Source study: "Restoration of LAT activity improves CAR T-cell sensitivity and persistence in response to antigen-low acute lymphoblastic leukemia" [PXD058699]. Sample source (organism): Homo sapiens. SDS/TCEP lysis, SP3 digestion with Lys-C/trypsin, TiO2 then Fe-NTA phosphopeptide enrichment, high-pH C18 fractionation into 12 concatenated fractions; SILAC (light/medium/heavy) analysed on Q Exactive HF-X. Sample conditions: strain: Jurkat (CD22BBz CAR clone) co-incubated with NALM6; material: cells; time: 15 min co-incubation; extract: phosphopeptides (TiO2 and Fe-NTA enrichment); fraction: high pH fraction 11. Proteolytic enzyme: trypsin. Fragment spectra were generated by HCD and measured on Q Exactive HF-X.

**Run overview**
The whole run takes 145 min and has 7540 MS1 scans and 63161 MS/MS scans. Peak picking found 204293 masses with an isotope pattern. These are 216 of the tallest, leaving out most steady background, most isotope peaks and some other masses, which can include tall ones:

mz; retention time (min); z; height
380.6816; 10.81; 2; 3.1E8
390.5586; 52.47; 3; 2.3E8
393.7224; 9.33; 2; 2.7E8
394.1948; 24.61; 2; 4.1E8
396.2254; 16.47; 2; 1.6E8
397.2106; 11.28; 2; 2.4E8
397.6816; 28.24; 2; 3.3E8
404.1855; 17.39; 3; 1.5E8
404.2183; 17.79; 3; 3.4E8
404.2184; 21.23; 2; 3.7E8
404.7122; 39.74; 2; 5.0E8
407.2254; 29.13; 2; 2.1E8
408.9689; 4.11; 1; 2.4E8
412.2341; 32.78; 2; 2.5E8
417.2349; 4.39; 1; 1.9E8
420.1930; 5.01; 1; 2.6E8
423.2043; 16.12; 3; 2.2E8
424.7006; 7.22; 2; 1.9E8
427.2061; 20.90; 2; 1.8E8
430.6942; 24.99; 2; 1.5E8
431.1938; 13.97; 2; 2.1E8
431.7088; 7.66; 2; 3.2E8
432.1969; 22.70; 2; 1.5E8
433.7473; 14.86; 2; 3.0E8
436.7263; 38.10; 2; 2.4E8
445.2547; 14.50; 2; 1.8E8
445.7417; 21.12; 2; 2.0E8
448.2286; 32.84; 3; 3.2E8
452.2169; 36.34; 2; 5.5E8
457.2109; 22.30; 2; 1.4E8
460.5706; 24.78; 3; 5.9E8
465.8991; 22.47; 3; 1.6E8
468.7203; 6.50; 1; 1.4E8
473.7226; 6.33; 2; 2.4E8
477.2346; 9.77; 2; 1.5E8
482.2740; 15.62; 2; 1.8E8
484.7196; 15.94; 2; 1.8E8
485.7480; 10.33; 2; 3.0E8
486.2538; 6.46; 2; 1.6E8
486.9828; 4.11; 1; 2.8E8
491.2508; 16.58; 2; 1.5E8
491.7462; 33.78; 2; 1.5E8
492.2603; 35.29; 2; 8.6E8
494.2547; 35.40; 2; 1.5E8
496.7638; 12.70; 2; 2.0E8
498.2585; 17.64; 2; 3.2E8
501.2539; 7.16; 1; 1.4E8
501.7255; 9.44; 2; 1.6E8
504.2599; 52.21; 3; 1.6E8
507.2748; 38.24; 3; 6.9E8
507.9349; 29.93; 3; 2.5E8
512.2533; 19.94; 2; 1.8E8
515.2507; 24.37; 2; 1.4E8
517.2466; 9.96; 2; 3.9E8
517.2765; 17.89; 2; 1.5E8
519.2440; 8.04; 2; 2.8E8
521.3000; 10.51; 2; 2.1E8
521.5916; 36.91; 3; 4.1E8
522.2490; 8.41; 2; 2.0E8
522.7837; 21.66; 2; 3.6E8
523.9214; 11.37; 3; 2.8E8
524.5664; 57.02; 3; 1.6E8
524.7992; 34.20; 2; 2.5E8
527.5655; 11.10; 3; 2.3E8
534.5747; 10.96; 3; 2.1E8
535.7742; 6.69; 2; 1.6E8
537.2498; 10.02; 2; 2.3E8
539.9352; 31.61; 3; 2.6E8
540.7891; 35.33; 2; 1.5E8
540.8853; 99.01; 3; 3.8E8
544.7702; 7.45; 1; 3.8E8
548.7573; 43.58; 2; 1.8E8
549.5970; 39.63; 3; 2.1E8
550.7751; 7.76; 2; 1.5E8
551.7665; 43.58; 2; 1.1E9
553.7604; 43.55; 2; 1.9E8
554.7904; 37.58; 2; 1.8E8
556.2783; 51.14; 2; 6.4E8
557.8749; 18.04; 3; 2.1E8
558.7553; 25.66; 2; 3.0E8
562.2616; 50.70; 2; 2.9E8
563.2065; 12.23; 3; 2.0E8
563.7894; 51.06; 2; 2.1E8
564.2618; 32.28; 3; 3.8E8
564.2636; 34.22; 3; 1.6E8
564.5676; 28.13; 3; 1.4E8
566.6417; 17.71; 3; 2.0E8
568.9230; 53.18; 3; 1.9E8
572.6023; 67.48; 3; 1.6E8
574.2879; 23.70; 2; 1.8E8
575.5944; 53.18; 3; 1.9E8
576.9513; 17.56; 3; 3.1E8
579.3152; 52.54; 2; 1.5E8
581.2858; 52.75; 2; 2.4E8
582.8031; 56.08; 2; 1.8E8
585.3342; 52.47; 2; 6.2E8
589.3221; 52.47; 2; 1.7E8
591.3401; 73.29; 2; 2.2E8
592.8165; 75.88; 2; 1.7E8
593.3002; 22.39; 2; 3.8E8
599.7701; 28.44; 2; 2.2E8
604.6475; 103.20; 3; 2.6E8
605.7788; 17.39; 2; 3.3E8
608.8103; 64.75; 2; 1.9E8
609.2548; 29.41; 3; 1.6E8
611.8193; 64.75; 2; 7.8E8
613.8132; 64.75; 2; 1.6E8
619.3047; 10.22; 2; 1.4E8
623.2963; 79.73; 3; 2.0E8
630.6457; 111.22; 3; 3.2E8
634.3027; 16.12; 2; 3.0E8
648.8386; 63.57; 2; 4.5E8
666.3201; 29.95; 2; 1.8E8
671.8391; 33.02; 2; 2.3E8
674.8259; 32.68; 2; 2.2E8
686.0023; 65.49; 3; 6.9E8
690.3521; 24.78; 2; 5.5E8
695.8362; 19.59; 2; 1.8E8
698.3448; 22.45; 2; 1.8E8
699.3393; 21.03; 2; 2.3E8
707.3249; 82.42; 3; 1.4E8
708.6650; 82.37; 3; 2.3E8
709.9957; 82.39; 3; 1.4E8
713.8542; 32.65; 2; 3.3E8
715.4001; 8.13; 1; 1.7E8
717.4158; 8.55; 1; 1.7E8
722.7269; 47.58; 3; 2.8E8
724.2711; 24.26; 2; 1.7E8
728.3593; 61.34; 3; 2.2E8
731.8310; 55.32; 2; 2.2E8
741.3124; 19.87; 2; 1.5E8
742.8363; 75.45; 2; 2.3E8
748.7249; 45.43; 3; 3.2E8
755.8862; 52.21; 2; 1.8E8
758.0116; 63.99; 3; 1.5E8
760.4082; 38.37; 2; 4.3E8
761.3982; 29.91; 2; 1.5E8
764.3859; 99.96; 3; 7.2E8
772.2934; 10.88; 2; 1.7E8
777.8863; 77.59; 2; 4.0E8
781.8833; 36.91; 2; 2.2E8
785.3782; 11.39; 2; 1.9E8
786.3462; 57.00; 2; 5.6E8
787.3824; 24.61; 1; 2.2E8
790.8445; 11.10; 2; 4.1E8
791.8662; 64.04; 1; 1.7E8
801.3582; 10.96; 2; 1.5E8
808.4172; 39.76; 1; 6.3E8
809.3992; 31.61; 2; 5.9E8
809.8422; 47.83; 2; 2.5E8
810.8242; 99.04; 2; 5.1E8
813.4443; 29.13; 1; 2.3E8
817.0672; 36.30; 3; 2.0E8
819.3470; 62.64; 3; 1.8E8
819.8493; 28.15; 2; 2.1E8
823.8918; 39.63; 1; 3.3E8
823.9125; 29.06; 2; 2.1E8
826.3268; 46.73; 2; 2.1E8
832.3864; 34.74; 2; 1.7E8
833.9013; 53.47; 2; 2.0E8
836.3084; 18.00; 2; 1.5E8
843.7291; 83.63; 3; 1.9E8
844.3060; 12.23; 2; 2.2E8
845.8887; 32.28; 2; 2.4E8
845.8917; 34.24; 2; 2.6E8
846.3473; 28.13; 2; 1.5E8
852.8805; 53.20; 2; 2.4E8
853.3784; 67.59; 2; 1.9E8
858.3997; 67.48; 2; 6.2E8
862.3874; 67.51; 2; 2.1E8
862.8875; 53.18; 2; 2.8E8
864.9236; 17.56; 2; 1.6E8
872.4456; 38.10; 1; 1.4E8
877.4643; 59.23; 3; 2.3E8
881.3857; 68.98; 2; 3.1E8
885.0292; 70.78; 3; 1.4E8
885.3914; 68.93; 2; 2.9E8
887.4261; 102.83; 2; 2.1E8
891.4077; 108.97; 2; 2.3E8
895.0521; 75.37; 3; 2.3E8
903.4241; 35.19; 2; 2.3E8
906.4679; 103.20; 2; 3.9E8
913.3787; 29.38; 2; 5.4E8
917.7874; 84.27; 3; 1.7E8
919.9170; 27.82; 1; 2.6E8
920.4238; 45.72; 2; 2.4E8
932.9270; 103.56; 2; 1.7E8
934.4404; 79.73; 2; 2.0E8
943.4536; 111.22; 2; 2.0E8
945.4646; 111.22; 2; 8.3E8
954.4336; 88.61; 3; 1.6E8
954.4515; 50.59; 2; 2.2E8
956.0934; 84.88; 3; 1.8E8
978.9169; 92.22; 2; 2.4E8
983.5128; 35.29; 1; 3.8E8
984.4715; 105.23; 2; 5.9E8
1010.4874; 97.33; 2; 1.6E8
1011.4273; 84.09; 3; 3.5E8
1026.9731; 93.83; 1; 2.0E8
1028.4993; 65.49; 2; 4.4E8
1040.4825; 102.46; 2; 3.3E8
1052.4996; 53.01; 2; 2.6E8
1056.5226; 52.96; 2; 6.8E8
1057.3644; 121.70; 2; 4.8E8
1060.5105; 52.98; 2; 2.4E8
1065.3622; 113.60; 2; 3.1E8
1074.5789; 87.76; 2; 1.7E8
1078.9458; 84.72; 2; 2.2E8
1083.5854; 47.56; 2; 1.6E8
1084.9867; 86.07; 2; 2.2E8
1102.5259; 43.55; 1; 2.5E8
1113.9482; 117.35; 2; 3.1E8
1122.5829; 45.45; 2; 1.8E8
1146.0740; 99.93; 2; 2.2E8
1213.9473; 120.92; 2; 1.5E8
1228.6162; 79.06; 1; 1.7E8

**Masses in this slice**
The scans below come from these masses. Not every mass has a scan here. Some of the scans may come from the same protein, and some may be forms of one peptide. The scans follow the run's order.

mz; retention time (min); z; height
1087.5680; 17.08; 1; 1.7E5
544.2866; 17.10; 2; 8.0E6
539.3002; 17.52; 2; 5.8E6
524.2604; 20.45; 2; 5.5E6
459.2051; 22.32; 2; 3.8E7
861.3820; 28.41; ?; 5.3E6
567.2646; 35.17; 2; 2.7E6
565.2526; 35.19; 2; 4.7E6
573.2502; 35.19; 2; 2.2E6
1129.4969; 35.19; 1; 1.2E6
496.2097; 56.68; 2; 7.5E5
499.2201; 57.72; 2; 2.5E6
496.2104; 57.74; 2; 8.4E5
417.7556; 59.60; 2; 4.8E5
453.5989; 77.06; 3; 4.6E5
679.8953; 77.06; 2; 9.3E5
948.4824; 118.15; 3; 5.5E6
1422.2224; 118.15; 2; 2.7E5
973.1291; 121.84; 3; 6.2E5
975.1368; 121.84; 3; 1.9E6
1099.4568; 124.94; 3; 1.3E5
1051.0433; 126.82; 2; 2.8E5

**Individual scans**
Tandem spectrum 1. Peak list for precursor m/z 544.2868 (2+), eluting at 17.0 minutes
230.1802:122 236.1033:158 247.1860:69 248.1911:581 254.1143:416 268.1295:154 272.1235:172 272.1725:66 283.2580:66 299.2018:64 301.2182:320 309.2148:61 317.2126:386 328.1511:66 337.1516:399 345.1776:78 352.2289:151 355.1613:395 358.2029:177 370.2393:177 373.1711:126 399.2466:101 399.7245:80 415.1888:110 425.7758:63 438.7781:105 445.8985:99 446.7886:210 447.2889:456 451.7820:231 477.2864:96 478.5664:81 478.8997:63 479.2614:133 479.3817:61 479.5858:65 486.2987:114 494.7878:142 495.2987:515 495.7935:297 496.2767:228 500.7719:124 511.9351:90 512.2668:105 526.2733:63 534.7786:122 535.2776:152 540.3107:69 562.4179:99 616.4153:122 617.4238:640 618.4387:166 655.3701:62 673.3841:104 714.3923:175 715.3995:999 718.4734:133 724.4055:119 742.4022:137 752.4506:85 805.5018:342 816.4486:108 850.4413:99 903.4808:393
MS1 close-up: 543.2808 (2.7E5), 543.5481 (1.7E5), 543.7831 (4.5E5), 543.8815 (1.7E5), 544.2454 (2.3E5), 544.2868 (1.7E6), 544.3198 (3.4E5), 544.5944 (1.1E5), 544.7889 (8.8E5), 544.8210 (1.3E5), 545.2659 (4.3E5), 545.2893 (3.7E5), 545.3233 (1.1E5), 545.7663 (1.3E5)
Proposed peptide: SPSTPAK(+4.03)S(+79.97)PK(+4.03)
Estimated confidence: confident
Marked peaks: 230.1802: y(2)-H2O, 248.1911: y(2), 254.1143: b(3)-H2O, 272.1235: b(3), 301.2182: internal-PAK(+4.03), 309.2148: y(6)-H3PO4²⁺, 317.2126: y(3)-H3PO4, 345.1776: a(4), 355.1613: b(4)-H2O, 358.2029: y(6)²⁺, 373.1711: b(4), 399.7245: y(7)-H2O²⁺, 415.1888: y(3), 451.7820: y(9)-H3PO4²⁺, 495.2987: parent-H3PO4²⁺, 500.7719: y(9)²⁺, 535.2776: parent-H2O²⁺, 617.4238: y(6)-H3PO4, 655.3701: b(7)-H2O, 673.3841: b(7), 715.3995: y(6), 718.4734: y(7)-H3PO4, 742.4022: b(8)-H3PO4, 805.5018: y(8)-H3PO4, 816.4486: y(7), 903.4808: y(8)

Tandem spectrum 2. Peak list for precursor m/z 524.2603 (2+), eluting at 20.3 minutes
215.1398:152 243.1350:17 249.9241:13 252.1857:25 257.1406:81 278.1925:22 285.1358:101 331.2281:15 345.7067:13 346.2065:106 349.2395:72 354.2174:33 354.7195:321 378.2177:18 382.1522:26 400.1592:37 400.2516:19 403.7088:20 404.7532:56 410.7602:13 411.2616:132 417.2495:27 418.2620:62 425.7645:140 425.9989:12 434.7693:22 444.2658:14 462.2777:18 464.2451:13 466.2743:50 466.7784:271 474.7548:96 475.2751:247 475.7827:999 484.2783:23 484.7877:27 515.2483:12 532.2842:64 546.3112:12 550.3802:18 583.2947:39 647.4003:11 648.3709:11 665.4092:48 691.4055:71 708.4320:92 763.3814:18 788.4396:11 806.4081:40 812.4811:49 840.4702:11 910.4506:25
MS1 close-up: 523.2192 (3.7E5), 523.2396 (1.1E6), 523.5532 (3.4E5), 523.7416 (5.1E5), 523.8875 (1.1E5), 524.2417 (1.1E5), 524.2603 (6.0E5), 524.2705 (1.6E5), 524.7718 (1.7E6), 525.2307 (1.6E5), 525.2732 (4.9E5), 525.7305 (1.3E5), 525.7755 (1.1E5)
Proposed peptide: HFDK(+4.03)S(+79.97)PTK(+4.03)
Estimated confidence: confident
Marked peaks: 252.1857: y(2), 257.1406: a(2), 285.1358: b(2), 331.2281: y(3)-H2O, 349.2395: y(3), 382.1522: b(3)-H2O, 400.1592: b(3), 418.2620: y(4)-H3PO4, 475.2751: parent-H3PO4²⁺, 515.2483: parent-H2O²⁺, 532.2842: b(4), 550.3802: y(5)-H3PO4, 665.4092: y(6)-H3PO4, 763.3814: y(6), 812.4811: y(7)-H3PO4, 910.4506: y(7)

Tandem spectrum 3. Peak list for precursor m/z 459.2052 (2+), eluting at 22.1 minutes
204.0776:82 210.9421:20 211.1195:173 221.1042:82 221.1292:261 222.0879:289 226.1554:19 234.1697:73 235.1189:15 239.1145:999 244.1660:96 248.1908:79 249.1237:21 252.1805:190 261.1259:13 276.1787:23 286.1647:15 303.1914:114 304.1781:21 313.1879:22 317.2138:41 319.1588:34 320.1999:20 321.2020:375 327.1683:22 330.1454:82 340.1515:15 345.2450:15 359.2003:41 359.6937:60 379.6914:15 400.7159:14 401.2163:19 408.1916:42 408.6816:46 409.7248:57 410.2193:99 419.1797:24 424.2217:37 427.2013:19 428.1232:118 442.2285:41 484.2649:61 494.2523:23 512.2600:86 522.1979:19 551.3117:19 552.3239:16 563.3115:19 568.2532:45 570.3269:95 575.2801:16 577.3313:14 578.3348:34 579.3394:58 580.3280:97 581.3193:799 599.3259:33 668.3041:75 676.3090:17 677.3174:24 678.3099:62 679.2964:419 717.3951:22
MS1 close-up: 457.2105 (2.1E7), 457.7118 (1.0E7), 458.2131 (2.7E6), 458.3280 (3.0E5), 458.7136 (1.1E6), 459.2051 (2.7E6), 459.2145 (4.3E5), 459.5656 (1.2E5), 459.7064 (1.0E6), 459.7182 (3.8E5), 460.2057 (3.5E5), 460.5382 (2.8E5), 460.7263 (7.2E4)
Proposed peptide: no peptide assigned

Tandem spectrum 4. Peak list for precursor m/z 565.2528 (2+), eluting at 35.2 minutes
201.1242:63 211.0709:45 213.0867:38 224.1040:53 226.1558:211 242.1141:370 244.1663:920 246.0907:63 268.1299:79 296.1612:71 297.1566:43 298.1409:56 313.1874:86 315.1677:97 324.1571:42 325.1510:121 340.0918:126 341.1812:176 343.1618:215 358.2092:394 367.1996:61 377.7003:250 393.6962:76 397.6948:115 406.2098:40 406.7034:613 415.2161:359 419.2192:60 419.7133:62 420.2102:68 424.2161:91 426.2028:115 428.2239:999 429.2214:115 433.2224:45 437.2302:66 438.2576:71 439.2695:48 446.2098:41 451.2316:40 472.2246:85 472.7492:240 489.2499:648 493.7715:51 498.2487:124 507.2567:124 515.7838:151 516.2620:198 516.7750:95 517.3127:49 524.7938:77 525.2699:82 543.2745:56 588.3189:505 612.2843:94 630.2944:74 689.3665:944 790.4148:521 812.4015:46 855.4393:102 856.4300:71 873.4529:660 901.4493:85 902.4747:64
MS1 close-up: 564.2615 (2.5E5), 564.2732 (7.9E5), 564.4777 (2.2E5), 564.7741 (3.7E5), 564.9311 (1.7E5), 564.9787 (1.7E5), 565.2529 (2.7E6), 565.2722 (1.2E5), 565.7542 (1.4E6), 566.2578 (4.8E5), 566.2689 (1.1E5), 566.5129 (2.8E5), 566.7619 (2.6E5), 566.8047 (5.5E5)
Proposed peptide: SAT(+79.97)TTVMNPK
Estimated confidence: fairly confident
Could also be: S(+79.97)ATTTVMNPK - doubtful
Marked peaks, assuming the first: 201.1242: internal-TV, 226.1558: y(2)-H2O, 242.1141: b(3)-H3PO4, 244.1663: y(2), 246.0907: internal-MN, 340.0918: b(3), 341.1812: y(3)-NH3, 343.1618: b(4)-H3PO4, 358.2092: y(3), 437.2302: y(8)-H3PO4²⁺, 446.2098: internal-TVMN, 472.2246: y(4)-NH3, 472.7492: y(9)-H3PO4²⁺, 489.2499: y(4), 516.2620: parent-H3PO4²⁺, 543.2745: b(6)-H3PO4, 588.3189: y(5), 689.3665: y(6), 790.4148: y(7), 873.4529: y(8)-H3PO4

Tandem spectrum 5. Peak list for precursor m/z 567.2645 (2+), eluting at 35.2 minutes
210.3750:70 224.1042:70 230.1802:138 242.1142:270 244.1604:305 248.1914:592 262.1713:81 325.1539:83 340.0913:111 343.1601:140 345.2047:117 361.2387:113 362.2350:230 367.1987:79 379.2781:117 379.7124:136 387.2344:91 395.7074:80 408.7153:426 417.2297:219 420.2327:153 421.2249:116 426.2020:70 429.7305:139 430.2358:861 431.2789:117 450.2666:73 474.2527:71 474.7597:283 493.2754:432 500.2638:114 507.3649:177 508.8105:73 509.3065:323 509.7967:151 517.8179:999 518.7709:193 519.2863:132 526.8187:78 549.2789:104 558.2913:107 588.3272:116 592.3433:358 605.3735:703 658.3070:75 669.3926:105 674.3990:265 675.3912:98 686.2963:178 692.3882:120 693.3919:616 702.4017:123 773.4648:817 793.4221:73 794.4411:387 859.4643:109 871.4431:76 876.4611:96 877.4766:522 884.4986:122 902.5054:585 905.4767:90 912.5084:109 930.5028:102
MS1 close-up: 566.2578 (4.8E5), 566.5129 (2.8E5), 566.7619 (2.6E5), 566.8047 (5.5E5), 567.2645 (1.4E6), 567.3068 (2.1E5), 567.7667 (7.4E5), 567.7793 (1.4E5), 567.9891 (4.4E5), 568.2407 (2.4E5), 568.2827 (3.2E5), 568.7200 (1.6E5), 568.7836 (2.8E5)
Against scan 4, this peptide measures about 4.02 Da heavier. Recurring here: scan 4's b(3). Moved by the same mass: that scan's y(2) to 248.1914, y(3) to 362.2350, y(4) to 493.2754, y(5) to 592.3433, y(6) to 693.3919.
Proposed peptide: SAT(+79.97)TTVMNPK(+4.03)
Estimated confidence: leaning
Could also be: S(+79.97)ATTTVMNPK(+4.03) - doubtful
Marked peaks, assuming the first: 230.1802: y(2)-H2O, 242.1142: b(3)-H3PO4, 248.1914: y(2), 340.0913: b(3), 343.1601: b(4)-H3PO4, 345.2047: y(3)-NH3, 362.2350: y(3), 474.7597: y(9)-H3PO4²⁺, 493.2754: y(4), 592.3433: y(5), 693.3919: y(6), 794.4411: y(7), 877.4766: y(8)-H3PO4

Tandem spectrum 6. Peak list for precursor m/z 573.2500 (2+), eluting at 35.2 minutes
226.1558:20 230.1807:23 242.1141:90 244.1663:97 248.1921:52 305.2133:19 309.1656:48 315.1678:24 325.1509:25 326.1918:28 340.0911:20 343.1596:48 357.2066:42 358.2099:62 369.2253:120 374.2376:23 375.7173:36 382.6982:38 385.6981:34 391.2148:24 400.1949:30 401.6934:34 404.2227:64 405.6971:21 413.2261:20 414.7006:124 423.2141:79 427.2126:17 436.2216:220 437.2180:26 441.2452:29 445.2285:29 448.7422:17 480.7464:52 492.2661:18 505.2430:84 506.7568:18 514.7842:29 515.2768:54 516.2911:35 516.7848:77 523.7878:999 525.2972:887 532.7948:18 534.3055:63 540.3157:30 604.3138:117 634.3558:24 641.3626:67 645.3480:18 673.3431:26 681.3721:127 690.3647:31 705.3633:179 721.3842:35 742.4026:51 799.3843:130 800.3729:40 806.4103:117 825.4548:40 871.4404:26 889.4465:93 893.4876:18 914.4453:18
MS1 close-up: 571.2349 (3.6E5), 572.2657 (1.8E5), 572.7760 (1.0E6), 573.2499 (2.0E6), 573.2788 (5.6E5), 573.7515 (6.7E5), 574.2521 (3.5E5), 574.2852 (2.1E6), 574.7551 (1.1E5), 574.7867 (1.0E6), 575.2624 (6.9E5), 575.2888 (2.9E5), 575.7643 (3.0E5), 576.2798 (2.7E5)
Against scan 4, this peptide measures about 15.99 Da heavier. The peaks in common include scan 4's b(3), y(2) and y(3). Moved by the same mass: that scan's y(4) to 505.2430, y(5) to 604.3138, y(6) to 705.3633, y(7) to 806.4103.
Proposed peptide: SAT(+79.97)TTVM(+15.99)NPK
Estimated confidence: fairly confident
Could also be: S(+79.97)ATTTVM(+15.99)NPK - doubtful
Marked peaks, assuming the first: 226.1558: y(2)-H2O, 242.1141: b(3)-H3PO4, 244.1663: y(2), 340.0911: b(3), 343.1596: b(4)-H3PO4, 358.2099: y(3), 441.2452: y(4)-CH4SO, 445.2285: y(8)-H3PO4²⁺, 480.7464: y(9)-H3PO4²⁺, 505.2430: y(4), 540.3157: y(5)-CH4SO, 604.3138: y(5), 641.3626: y(6)-CH4SO, 705.3633: y(6), 806.4103: y(7), 889.4465: y(8)-H3PO4

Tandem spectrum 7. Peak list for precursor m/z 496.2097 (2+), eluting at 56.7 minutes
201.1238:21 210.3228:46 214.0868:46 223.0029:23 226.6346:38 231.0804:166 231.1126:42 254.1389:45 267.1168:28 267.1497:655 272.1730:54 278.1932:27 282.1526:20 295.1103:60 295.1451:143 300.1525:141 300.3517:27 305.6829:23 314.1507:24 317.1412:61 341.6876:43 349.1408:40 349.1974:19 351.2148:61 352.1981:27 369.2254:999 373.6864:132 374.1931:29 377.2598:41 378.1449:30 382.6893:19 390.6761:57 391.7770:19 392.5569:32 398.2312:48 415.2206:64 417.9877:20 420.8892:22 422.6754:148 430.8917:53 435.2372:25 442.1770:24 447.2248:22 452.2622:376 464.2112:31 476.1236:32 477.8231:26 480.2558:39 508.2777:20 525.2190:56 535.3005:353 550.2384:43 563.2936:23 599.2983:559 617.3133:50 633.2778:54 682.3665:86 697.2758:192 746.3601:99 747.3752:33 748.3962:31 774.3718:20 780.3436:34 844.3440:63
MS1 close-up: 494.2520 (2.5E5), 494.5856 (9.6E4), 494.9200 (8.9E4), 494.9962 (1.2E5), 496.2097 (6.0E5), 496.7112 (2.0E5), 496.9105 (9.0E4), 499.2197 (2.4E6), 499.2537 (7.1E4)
Proposed peptide: FFM(+15.99)T(+79.97)PPR
Estimated confidence: confident
Marked peaks: 226.6346: y(4)-H3PO4²⁺, 267.1168: internal-FM(+15.99)-CO, 267.1497: a(2), 272.1730: y(2), 295.1103: internal-FM(+15.99), 295.1451: b(2), 300.1525: y(5)-H3PO4²⁺, 317.1412: y(5)-CH4SO²⁺, 349.1408: y(5)²⁺, 351.2148: y(3)-H2O, 352.1981: y(3)-NH3, 369.2254: y(3), 373.6864: y(6)-H3PO4²⁺, 390.6761: y(6)-CH4SO²⁺, 422.6754: y(6)²⁺, 442.1770: b(3), 447.2248: parent-H3PO4²⁺, 452.2622: y(4)-H3PO4, 464.2112: parent-CH4SO²⁺, 476.1236: internal-FM(+15.99)T(+79.97), 525.2190: b(4)-H3PO4, 550.2384: y(4), 599.2983: y(5)-H3PO4, 633.2778: y(5)-CH4SO, 697.2758: y(5), 746.3601: y(6)-H3PO4, 780.3436: y(6)-CH4SO, 844.3440: y(6)

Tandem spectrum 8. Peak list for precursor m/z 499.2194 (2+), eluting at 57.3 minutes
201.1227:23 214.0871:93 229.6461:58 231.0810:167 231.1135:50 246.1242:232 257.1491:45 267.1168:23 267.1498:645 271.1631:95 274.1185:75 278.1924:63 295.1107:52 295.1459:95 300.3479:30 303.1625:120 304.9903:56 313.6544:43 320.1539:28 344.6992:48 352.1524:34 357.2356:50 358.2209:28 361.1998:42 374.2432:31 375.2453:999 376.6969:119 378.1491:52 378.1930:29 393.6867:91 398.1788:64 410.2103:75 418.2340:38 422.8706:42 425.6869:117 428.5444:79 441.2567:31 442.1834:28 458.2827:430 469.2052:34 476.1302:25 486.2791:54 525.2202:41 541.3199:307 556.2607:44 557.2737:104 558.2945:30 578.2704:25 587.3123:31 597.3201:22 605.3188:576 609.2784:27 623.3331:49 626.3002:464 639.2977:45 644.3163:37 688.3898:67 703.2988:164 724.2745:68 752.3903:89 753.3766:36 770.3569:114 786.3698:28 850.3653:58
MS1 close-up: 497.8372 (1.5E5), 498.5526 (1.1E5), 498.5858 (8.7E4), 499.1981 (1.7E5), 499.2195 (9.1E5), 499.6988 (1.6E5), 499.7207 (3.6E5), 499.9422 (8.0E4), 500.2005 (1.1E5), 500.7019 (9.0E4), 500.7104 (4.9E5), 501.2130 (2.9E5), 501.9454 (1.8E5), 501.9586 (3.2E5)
Compared with scan 7, the neutral mass is about 6.02 Da heavier. Shared peaks include that scan's b(2) and b(3). Moved by the same mass, divided by the ion's charge: that scan's y(2) to 278.1924, y(3) to 375.2453, y(4) to 556.2607, y(5) to 703.2988, y(5)²⁺ to 352.1524.
Proposed peptide: FFM(+15.99)T(+79.97)PPR(+6.02)
Estimated confidence: confident
Marked peaks: 229.6461: y(4)-H3PO4²⁺, 267.1168: internal-FM(+15.99)-CO, 267.1498: a(2), 278.1924: y(2), 295.1107: internal-FM(+15.99), 295.1459: b(2), 303.1625: y(5)-H3PO4²⁺, 320.1539: y(5)-CH4SO²⁺, 352.1524: y(5)²⁺, 357.2356: y(3)-H2O, 358.2209: y(3)-NH3, 375.2453: y(3), 376.6969: y(6)-H3PO4²⁺, 393.6867: y(6)-CH4SO²⁺, 425.6869: y(6)²⁺, 442.1834: b(3), 458.2827: y(4)-H3PO4, 476.1302: internal-FM(+15.99)T(+79.97), 525.2202: b(4)-H3PO4, 556.2607: y(4), 605.3188: y(5)-H3PO4, 639.2977: y(5)-CH4SO, 703.2988: y(5), 752.3903: y(6)-H3PO4, 786.3698: y(6)-CH4SO, 850.3653: y(6)

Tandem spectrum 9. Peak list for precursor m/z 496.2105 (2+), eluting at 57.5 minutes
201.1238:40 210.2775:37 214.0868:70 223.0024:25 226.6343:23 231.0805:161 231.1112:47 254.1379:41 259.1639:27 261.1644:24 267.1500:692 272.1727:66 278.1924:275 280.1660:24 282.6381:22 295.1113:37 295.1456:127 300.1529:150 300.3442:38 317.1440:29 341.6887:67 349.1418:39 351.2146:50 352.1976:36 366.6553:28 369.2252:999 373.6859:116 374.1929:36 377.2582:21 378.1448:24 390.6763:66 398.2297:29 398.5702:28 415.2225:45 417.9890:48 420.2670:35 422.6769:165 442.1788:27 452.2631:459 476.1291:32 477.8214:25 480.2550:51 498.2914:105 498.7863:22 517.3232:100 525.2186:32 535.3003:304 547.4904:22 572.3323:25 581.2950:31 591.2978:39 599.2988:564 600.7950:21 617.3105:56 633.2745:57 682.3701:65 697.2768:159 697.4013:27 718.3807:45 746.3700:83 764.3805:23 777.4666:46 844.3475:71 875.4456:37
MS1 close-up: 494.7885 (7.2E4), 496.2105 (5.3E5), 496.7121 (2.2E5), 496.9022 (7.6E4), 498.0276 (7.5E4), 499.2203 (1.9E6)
Same precursor as scan 7. The peaks in common include that scan's b(2), b(3), y(2), y(3), y(5), y(5)²⁺, y(6) and y(6)²⁺.
Proposed peptide: FFM(+15.99)T(+79.97)PPR
Estimated confidence: confident
Marked peaks: 226.6343: y(4)-H3PO4²⁺, 267.1500: a(2), 272.1727: y(2), 295.1113: internal-FM(+15.99), 295.1456: b(2), 300.1529: y(5)-H3PO4²⁺, 317.1440: y(5)-CH4SO²⁺, 349.1418: y(5)²⁺, 351.2146: y(3)-H2O, 352.1976: y(3)-NH3, 369.2252: y(3), 373.6859: y(6)-H3PO4²⁺, 390.6763: y(6)-CH4SO²⁺, 422.6769: y(6)²⁺, 442.1788: b(3), 452.2631: y(4)-H3PO4, 476.1291: internal-FM(+15.99)T(+79.97), 525.2186: b(4)-H3PO4, 599.2988: y(5)-H3PO4, 633.2745: y(5)-CH4SO, 697.2768: y(5), 746.3700: y(6)-H3PO4, 844.3475: y(6)

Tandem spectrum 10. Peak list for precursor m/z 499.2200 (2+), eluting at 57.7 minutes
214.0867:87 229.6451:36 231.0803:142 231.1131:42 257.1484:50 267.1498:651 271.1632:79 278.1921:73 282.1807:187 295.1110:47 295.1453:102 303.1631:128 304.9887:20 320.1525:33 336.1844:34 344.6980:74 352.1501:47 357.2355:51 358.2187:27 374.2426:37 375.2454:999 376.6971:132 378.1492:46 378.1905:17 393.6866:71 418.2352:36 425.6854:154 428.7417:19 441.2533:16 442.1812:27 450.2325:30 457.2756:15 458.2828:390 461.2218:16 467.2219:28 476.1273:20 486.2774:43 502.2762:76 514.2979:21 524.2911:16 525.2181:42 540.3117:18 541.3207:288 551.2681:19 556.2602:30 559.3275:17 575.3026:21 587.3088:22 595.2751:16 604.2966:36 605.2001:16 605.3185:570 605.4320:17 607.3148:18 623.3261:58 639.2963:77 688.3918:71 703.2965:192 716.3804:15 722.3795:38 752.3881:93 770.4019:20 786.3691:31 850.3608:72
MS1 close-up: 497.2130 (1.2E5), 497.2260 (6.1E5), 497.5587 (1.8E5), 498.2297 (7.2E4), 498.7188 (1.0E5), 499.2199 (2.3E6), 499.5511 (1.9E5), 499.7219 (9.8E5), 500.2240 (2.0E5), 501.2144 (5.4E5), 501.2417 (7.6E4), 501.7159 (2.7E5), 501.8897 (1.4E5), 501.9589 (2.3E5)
The same precursor as scan 8 and at about the same time. The peaks in common include that scan's b(3), y(2), y(3), y(4), y(5), y(5)²⁺, y(6) and y(6)²⁺.
Proposed peptide: FFM(+15.99)T(+79.97)PPR(+6.02)
Estimated confidence: confident
Marked peaks: 229.6451: y(4)-H3PO4²⁺, 267.1498: a(2), 278.1921: y(2), 295.1110: internal-FM(+15.99), 295.1453: b(2), 303.1631: y(5)-H3PO4²⁺, 320.1525: y(5)-CH4SO²⁺, 352.1501: y(5)²⁺, 357.2355: y(3)-H2O, 358.2187: y(3)-NH3, 375.2454: y(3), 376.6971: y(6)-H3PO4²⁺, 393.6866: y(6)-CH4SO²⁺, 425.6854: y(6)²⁺, 442.1812: b(3), 450.2325: parent-H3PO4²⁺, 458.2828: y(4)-H3PO4, 467.2219: parent-CH4SO²⁺, 476.1273: internal-FM(+15.99)T(+79.97), 525.2181: b(4)-H3PO4, 556.2602: y(4), 605.3185: y(5)-H3PO4, 639.2963: y(5)-CH4SO, 703.2965: y(5), 752.3881: y(6)-H3PO4, 786.3691: y(6)-CH4SO, 850.3608: y(6)

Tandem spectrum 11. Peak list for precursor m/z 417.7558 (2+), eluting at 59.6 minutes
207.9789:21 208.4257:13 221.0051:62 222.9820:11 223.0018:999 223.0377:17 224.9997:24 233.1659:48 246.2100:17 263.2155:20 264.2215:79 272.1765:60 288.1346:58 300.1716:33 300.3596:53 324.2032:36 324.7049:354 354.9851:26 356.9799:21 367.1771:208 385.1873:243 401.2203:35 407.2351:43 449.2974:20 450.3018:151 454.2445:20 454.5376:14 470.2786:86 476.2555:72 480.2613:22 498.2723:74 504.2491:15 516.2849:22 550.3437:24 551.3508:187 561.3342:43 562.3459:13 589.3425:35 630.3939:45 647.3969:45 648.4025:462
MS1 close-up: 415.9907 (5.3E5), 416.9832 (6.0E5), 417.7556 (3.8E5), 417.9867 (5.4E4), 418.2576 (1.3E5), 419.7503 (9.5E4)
Proposed peptide: SVPTWLK(+4.03)
Estimated confidence: confident
Marked peaks: 246.2100: y(2)-H2O, 264.2215: y(2), 324.7049: y(5)²⁺, 367.1771: internal-PTW-H2O, 385.1873: internal-PTW, 401.2203: internal-TWL, 450.3018: y(3), 498.2723: internal-PTWL, 551.3508: y(4), 630.3939: y(5)-H2O, 648.4025: y(5)

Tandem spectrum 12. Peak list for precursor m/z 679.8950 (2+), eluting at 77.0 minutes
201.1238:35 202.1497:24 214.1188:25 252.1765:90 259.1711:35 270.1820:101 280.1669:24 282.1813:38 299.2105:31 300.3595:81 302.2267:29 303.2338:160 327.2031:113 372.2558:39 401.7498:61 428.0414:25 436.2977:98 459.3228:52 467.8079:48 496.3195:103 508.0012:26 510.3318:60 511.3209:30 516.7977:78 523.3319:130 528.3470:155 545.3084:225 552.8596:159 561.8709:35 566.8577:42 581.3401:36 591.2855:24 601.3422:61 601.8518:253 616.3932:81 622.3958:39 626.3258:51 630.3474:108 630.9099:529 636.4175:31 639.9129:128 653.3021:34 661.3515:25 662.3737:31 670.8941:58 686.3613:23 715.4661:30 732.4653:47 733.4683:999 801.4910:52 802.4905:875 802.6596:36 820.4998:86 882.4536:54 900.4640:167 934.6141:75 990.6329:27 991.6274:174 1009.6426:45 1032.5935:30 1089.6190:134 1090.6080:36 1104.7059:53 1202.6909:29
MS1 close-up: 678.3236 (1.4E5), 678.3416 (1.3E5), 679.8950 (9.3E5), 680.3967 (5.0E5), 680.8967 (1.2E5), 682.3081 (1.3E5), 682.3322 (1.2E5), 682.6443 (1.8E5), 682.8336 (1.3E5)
Proposed peptide: GVLGK(+4.03)S(+79.97)PLSALAR(+6.02)
Estimated confidence: confident
Marked peaks: 201.1238: internal-LS, 252.1765: y(2), 270.1820: b(3), 299.2105: a(4), 303.2338: internal-LGK(+4.03), 327.2031: b(4), 401.7498: y(8)-H3PO4²⁺, 436.2977: y(4), 459.3228: b(5), 467.8079: y(9)-H3PO4²⁺, 496.3195: y(10)-H3PO4²⁺, 516.7977: y(9)²⁺, 523.3319: y(5), 528.3470: b(6)-H3PO4, 545.3084: y(10)²⁺, 552.8596: y(11)-H3PO4²⁺, 601.8518: y(11)²⁺, 626.3258: b(6), 630.9099: parent-H3PO4²⁺, 636.4175: y(6), 670.8941: parent-H2O²⁺, 715.4661: y(7)-H2O, 733.4683: y(7), 802.4905: y(8)-H3PO4, 882.4536: y(8)-H2O, 900.4640: y(8), 934.6141: y(9)-H3PO4, 991.6274: y(10)-H3PO4, 1009.6426: b(11)-H3PO4, 1032.5935: y(9), 1089.6190: y(10), 1104.7059: y(11)-H3PO4, 1202.6909: y(11)

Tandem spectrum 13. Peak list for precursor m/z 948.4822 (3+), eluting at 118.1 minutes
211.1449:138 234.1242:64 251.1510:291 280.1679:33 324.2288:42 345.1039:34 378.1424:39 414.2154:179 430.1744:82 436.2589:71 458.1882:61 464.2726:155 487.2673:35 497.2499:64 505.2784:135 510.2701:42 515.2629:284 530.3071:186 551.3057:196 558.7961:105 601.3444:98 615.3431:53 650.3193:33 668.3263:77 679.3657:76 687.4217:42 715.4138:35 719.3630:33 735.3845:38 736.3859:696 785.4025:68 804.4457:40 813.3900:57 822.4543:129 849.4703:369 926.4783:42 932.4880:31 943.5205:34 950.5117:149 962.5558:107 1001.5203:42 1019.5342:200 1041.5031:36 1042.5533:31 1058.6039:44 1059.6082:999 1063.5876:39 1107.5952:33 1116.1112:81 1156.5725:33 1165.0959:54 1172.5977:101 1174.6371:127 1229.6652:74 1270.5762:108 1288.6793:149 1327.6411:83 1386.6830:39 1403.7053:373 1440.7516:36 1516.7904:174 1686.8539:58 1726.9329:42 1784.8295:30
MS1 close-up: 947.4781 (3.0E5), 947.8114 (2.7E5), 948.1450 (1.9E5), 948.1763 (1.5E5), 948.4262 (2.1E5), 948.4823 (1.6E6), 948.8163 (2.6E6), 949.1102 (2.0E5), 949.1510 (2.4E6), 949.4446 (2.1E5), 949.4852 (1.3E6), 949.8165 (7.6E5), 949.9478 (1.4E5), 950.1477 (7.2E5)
Proposed peptide: LHYTPPLQS(+79.97)PIIDNDPLLGQSPWR(+6.02)
Estimated confidence: confident
Marked peaks: 211.1449: internal-PL, 251.1510: b(2), 324.2288: internal-PII, 345.1039: internal-DND, 378.1424: internal-S(+79.97)PI, 414.2154: b(3), 436.2589: internal-PPLQ, 458.1882: internal-IDND, 464.2726: y(3), 487.2673: a(4), 497.2499: b(4)-H2O, 510.2701: b(9)-H3PO4²⁺, 515.2629: b(4), 530.3071: y(9)²⁺, 551.3057: y(4), 558.7961: b(10)-H3PO4²⁺, 615.3431: b(11)-H3PO4²⁺, 668.3263: internal-PIIDND, 679.3657: y(5), 719.3630: y(6)-NH3, 736.3859: y(6), 804.4457: b(7)-H2O, 822.4543: b(7), 849.4703: y(7), 950.5117: b(8), 962.5558: y(8), 1019.5342: b(9)-H3PO4, 1059.6082: y(9), 1116.1112: y(20)-H3PO4²⁺, 1156.5725: y(20)-NH3²⁺, 1165.0959: y(20)²⁺, 1174.6371: y(10), 1229.6652: b(11)-H3PO4, 1288.6793: y(11), 1327.6411: b(11), 1386.6830: y(12)-NH3, 1403.7053: y(12), 1516.7904: y(13), 1686.8539: b(15)-H3PO4, 1726.9329: y(15), 1784.8295: b(15)

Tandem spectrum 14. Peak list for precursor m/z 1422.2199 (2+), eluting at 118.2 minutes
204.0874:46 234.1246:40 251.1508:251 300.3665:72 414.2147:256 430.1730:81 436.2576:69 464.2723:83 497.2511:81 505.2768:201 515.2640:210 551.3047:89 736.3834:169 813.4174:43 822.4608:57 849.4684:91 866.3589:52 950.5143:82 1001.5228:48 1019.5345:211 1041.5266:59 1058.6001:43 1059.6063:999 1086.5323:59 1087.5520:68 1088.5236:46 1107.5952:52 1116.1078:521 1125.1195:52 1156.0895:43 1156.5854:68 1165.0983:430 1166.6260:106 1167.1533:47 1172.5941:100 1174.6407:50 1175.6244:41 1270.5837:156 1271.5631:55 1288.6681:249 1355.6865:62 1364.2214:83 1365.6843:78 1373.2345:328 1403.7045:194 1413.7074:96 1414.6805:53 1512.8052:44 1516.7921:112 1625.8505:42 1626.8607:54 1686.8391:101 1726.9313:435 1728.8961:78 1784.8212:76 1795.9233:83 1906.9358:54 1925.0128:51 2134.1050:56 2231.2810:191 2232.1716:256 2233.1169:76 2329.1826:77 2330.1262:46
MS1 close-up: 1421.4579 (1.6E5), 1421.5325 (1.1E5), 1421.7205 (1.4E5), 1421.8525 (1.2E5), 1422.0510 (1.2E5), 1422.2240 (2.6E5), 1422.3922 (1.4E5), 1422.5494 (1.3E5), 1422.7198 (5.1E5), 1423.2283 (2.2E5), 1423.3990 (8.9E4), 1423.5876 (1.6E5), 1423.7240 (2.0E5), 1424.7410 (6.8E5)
The same neutral mass as scan 13, in a different charge state and at about the same time. Shared peaks include scan 13's y(7), y(9), y(10), y(11), y(12), y(13), y(15) and y(20)²⁺.
Proposed peptide: LHYTPPLQS(+79.97)PIIDNDPLLGQSPWR(+6.02)
Estimated confidence: confident
Marked peaks: 251.1508: b(2), 414.2147: b(3), 436.2576: internal-PPLQ, 464.2723: y(3), 497.2511: b(4)-H2O, 515.2640: b(4), 551.3047: y(4), 736.3834: y(6), 822.4608: b(7), 849.4684: y(7), 950.5143: b(8), 1019.5345: b(9)-H3PO4, 1059.6063: y(9), 1116.1078: y(20)-H3PO4²⁺, 1156.0895: y(20)-H2O²⁺, 1156.5854: y(20)-NH3²⁺, 1165.0983: y(20)²⁺, 1166.6260: y(21)-H3PO4²⁺, 1174.6407: y(10), 1288.6681: y(11), 1365.6843: y(23)²⁺, 1373.2345: parent-H3PO4²⁺, 1403.7045: y(12), 1413.7074: parent-NH3²⁺, 1516.7921: y(13), 1686.8391: b(15)-H3PO4, 1726.9313: y(15), 1784.8212: b(15), 1795.9233: y(16)-H3PO4, 2329.1826: y(20)

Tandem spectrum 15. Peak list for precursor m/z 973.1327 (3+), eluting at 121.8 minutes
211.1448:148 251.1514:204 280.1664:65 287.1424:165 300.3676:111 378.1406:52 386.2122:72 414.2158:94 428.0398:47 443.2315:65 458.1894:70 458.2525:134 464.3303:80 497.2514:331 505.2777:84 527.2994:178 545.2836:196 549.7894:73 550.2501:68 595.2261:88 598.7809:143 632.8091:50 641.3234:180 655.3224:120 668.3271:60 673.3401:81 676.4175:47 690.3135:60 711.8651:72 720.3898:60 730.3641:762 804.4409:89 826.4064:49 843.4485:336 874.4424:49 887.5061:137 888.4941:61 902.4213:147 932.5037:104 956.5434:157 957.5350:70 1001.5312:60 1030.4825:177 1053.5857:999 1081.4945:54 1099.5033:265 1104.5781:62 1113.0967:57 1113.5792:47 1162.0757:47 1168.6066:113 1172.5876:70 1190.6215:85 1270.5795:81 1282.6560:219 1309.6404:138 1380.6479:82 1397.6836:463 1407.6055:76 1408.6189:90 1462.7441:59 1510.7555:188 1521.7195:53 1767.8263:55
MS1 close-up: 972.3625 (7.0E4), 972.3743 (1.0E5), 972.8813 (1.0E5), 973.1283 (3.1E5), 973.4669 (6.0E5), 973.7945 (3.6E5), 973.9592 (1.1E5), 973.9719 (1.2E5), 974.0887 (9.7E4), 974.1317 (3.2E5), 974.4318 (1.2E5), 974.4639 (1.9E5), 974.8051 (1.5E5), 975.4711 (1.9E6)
Proposed peptide: LHYT(+79.97)PPLQS(+79.97)PIIDNDPLLGQSPWR
Estimated confidence: confident
Marked peaks: 211.1448: internal-PL, 251.1514: b(2), 378.1406: internal-S(+79.97)PI, 386.2122: a(3), 414.2158: b(3), 458.1894: internal-IDND, 458.2525: y(3), 497.2514: b(4)-H3PO4, 527.2994: y(9)²⁺, 545.2836: y(4), 550.2501: b(9)-H3PO4²⁺, 595.2261: b(4), 598.7809: b(10)-H3PO4²⁺, 655.3224: y(5)-H2O, 668.3271: internal-PIIDND, 673.3401: y(5), 711.8651: b(12)-H3PO4²⁺, 730.3641: y(6), 804.4409: b(7)-H3PO4, 826.4064: y(7)-NH3, 843.4485: y(7), 902.4213: b(7), 932.5037: b(8)-H3PO4, 956.5434: y(8), 1030.4825: b(8), 1053.5857: y(9), 1099.5033: b(9)-H3PO4, 1113.0967: y(20)-H3PO4²⁺, 1162.0757: y(20)²⁺, 1168.6066: y(10), 1270.5795: b(22)-NH3²⁺, 1282.6560: y(11), 1309.6404: b(11)-H3PO4, 1380.6479: y(12)-NH3, 1397.6836: y(12), 1407.6055: b(11), 1408.6189: b(11) 13C, 1510.7555: y(13)

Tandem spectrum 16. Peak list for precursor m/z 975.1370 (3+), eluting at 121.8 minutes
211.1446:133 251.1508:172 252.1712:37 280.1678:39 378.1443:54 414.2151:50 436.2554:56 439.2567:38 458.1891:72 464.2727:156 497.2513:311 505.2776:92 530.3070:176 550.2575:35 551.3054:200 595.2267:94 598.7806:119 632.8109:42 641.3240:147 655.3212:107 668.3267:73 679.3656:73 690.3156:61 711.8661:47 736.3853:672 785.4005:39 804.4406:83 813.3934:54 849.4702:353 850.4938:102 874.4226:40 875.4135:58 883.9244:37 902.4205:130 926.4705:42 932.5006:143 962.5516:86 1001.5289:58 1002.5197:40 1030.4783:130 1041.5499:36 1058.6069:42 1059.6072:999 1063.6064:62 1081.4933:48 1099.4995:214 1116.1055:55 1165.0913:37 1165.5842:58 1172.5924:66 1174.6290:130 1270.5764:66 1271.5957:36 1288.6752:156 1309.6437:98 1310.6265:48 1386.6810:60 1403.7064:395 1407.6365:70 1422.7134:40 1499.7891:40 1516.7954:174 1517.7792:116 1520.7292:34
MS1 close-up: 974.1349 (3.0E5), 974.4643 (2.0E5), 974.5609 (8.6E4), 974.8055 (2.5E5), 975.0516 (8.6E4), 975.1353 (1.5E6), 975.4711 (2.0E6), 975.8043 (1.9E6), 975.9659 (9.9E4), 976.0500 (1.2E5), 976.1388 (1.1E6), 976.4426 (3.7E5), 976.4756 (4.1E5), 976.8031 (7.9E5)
Compared with scan 14, this peptide measures about 79.96 Da heavier. Shared peaks include that scan's y(6), y(7), y(9), y(10), y(11), y(12), y(13) and y(20)²⁺. Moved by the same mass: that scan's b(4) to 595.2267, b(7) to 902.4205, b(8) to 1030.4783.
Proposed peptide: LHYT(+79.97)PPLQS(+79.97)PIIDNDPLLGQSPWR(+6.02)
Estimated confidence: confident
Marked peaks: 211.1446: internal-PL, 251.1508: b(2), 378.1443: internal-S(+79.97)PI, 414.2151: b(3), 436.2554: internal-PPLQ, 439.2567: internal-PIID, 458.1891: internal-IDND, 464.2727: y(3), 497.2513: b(4)-H3PO4, 530.3070: y(9)²⁺, 550.2575: b(9)-H3PO4²⁺, 551.3054: y(4), 595.2267: b(4), 598.7806: b(10)-H3PO4²⁺, 655.3212: b(11)-H3PO4²⁺, 668.3267: internal-PIIDND, 679.3656: y(5), 711.8661: b(12)-H3PO4²⁺, 736.3853: y(6), 804.4406: b(7)-H3PO4, 849.4702: y(7), 874.4226: a(7), 902.4205: b(7), 932.5006: b(8)-H3PO4, 962.5516: y(8), 1030.4783: b(8), 1059.6072: y(9), 1099.4995: b(9)-H3PO4, 1116.1055: y(20)-H3PO4²⁺, 1165.0913: y(20)²⁺, 1165.5842: y(20)²⁺ 13C, 1174.6290: y(10), 1270.5764: b(22)-NH3²⁺, 1288.6752: y(11), 1309.6437: b(11)-H3PO4, 1386.6810: y(12)-NH3, 1403.7064: y(12), 1422.7134: b(12)-H3PO4, 1516.7954: y(13)

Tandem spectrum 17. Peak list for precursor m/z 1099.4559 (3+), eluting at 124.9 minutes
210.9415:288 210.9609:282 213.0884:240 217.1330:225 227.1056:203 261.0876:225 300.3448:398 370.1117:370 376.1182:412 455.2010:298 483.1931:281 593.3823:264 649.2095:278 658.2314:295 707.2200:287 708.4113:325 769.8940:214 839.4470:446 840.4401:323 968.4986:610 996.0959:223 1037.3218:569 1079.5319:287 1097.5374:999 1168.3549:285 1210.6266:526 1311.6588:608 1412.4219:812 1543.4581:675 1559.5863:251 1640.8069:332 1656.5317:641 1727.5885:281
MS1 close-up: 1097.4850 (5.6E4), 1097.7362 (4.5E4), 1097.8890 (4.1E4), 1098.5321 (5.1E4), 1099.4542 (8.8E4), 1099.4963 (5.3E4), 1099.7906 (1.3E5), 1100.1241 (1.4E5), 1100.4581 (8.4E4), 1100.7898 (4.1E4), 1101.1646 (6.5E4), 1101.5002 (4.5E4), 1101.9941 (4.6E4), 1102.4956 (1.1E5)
Proposed peptide: HADNS(+79.97)SDTEMEDMIAEETLEEMDSELLK(+4.03)
Estimated confidence: tentative
Could also be: HADNSS(+79.97)DTEMEDMIAEETLEEMDSELLK(+4.03) - tentative; HADNSSDT(+79.97)EMEDMIAEETLEEMDSELLK(+4.03) - doubtful
Marked peaks, assuming the first: 376.1182: internal-MED, 593.3823: y(5), 649.2095: b(11)²⁺, 708.4113: y(6), 839.4470: y(7), 968.4986: y(8), 1037.3218: b(9), 1079.5319: y(9)-H2O, 1097.5374: y(9), 1168.3549: b(10), 1210.6266: y(10), 1311.6588: y(11), 1412.4219: b(12), 1543.4581: b(13), 1640.8069: y(14), 1656.5317: b(14), 1727.5885: b(15)

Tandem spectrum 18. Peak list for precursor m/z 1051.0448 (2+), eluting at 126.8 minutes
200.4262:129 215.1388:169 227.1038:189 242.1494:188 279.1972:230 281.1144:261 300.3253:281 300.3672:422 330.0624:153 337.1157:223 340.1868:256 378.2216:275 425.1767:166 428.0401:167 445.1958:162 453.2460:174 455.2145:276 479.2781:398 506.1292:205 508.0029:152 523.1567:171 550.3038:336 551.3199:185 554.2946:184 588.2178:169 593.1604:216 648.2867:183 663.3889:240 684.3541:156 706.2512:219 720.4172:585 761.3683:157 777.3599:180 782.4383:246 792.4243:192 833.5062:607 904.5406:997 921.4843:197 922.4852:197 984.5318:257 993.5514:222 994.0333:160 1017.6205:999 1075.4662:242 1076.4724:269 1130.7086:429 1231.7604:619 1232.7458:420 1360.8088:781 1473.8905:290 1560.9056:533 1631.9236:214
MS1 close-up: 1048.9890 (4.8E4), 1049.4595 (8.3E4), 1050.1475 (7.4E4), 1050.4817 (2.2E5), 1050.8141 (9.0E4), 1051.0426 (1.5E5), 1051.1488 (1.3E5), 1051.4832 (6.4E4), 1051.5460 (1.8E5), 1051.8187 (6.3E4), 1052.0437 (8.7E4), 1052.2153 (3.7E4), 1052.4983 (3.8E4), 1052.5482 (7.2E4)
Proposed peptide: QSS(+79.97)SASLETLLALLQAEGAK(+4.03)
Estimated confidence: tentative
Could also be: QS(+79.97)SSASLETLLALLQAEGAK(+4.03) - doubtful; QSSS(+79.97)ASLETLLALLQAEGAK(+4.03) - doubtful
Marked peaks, assuming the first: 215.1388: internal-TL, 242.1494: internal-LQ, 279.1972: y(3), 479.2781: y(5), 523.1567: b(5)-H2O, 720.4172: y(7), 833.5062: y(8), 904.5406: y(9), 1017.6205: y(10), 1130.7086: y(11), 1231.7604: y(12), 1360.8088: y(13), 1473.8905: y(14), 1560.9056: y(15), 1631.9236: y(16)

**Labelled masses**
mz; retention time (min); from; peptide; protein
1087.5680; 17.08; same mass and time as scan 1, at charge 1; SPSTPAK(+4.03)S(+79.97)PK(+4.03); MYBBP1A
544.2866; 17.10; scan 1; SPSTPAK(+4.03)S(+79.97)PK(+4.03); MYBBP1A
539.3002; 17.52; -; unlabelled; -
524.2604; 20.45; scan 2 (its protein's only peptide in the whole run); HFDK(+4.03)S(+79.97)PTK(+4.03); SCAPER (rests on one peptide)
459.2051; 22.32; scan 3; unlabelled; -
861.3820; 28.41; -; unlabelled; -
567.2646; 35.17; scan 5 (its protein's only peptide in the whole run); SAT(+79.97)TTVMNPK(+4.03) (site uncertain); ITGB2 (rests on one peptide)
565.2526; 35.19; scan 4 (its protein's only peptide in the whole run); SAT(+79.97)TTVMNPK (site uncertain); ITGB2 (rests on one peptide)
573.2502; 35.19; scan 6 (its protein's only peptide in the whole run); SAT(+79.97)TTVM(+15.99)NPK (site uncertain); ITGB2 (rests on one peptide)
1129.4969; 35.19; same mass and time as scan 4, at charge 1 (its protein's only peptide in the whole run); SAT(+79.97)TTVMNPK (site uncertain); ITGB2 (rests on one peptide)
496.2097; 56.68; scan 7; FFM(+15.99)T(+79.97)PPR; LIN9
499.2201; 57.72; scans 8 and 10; FFM(+15.99)T(+79.97)PPR(+6.02); LIN9
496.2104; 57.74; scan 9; FFM(+15.99)T(+79.97)PPR; LIN9
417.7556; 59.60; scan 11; SVPTWLK(+4.03); RPS13
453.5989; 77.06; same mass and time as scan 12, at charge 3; GVLGK(+4.03)S(+79.97)PLSALAR(+6.02); MYBBP1A
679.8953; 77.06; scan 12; GVLGK(+4.03)S(+79.97)PLSALAR(+6.02); MYBBP1A
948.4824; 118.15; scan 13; LHYTPPLQS(+79.97)PIIDNDPLLGQSPWR(+6.02); LIN9
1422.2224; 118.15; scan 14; LHYTPPLQS(+79.97)PIIDNDPLLGQSPWR(+6.02); LIN9
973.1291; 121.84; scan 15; LHYT(+79.97)PPLQS(+79.97)PIIDNDPLLGQSPWR; LIN9
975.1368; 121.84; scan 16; LHYT(+79.97)PPLQS(+79.97)PIIDNDPLLGQSPWR(+6.02); LIN9
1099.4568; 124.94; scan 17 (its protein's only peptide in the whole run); HADNS(+79.97)SDTEMEDMIAEETLEEMDSELLK(+4.03) (site uncertain); PHC3 (rests on one peptide)
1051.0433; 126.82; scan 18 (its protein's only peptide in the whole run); QSS(+79.97)SASLETLLALLQAEGAK(+4.03) (site uncertain); VPS37B (rests on one peptide)

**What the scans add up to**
- Scans 1 and 12: 2 peptides of Myb-binding protein 1A (MYBBP1A, Q9BQG0). These scans cover residues 1241-1250 and 1285-1297 of its 1328 residues.
- Scans 7, 8, 9, 10, 13, 14, 15 and 16: 2 peptides of Protein lin-9 homolog (LIN9, Q5TKA1). These scans cover residues 294-324 of its 542 residues.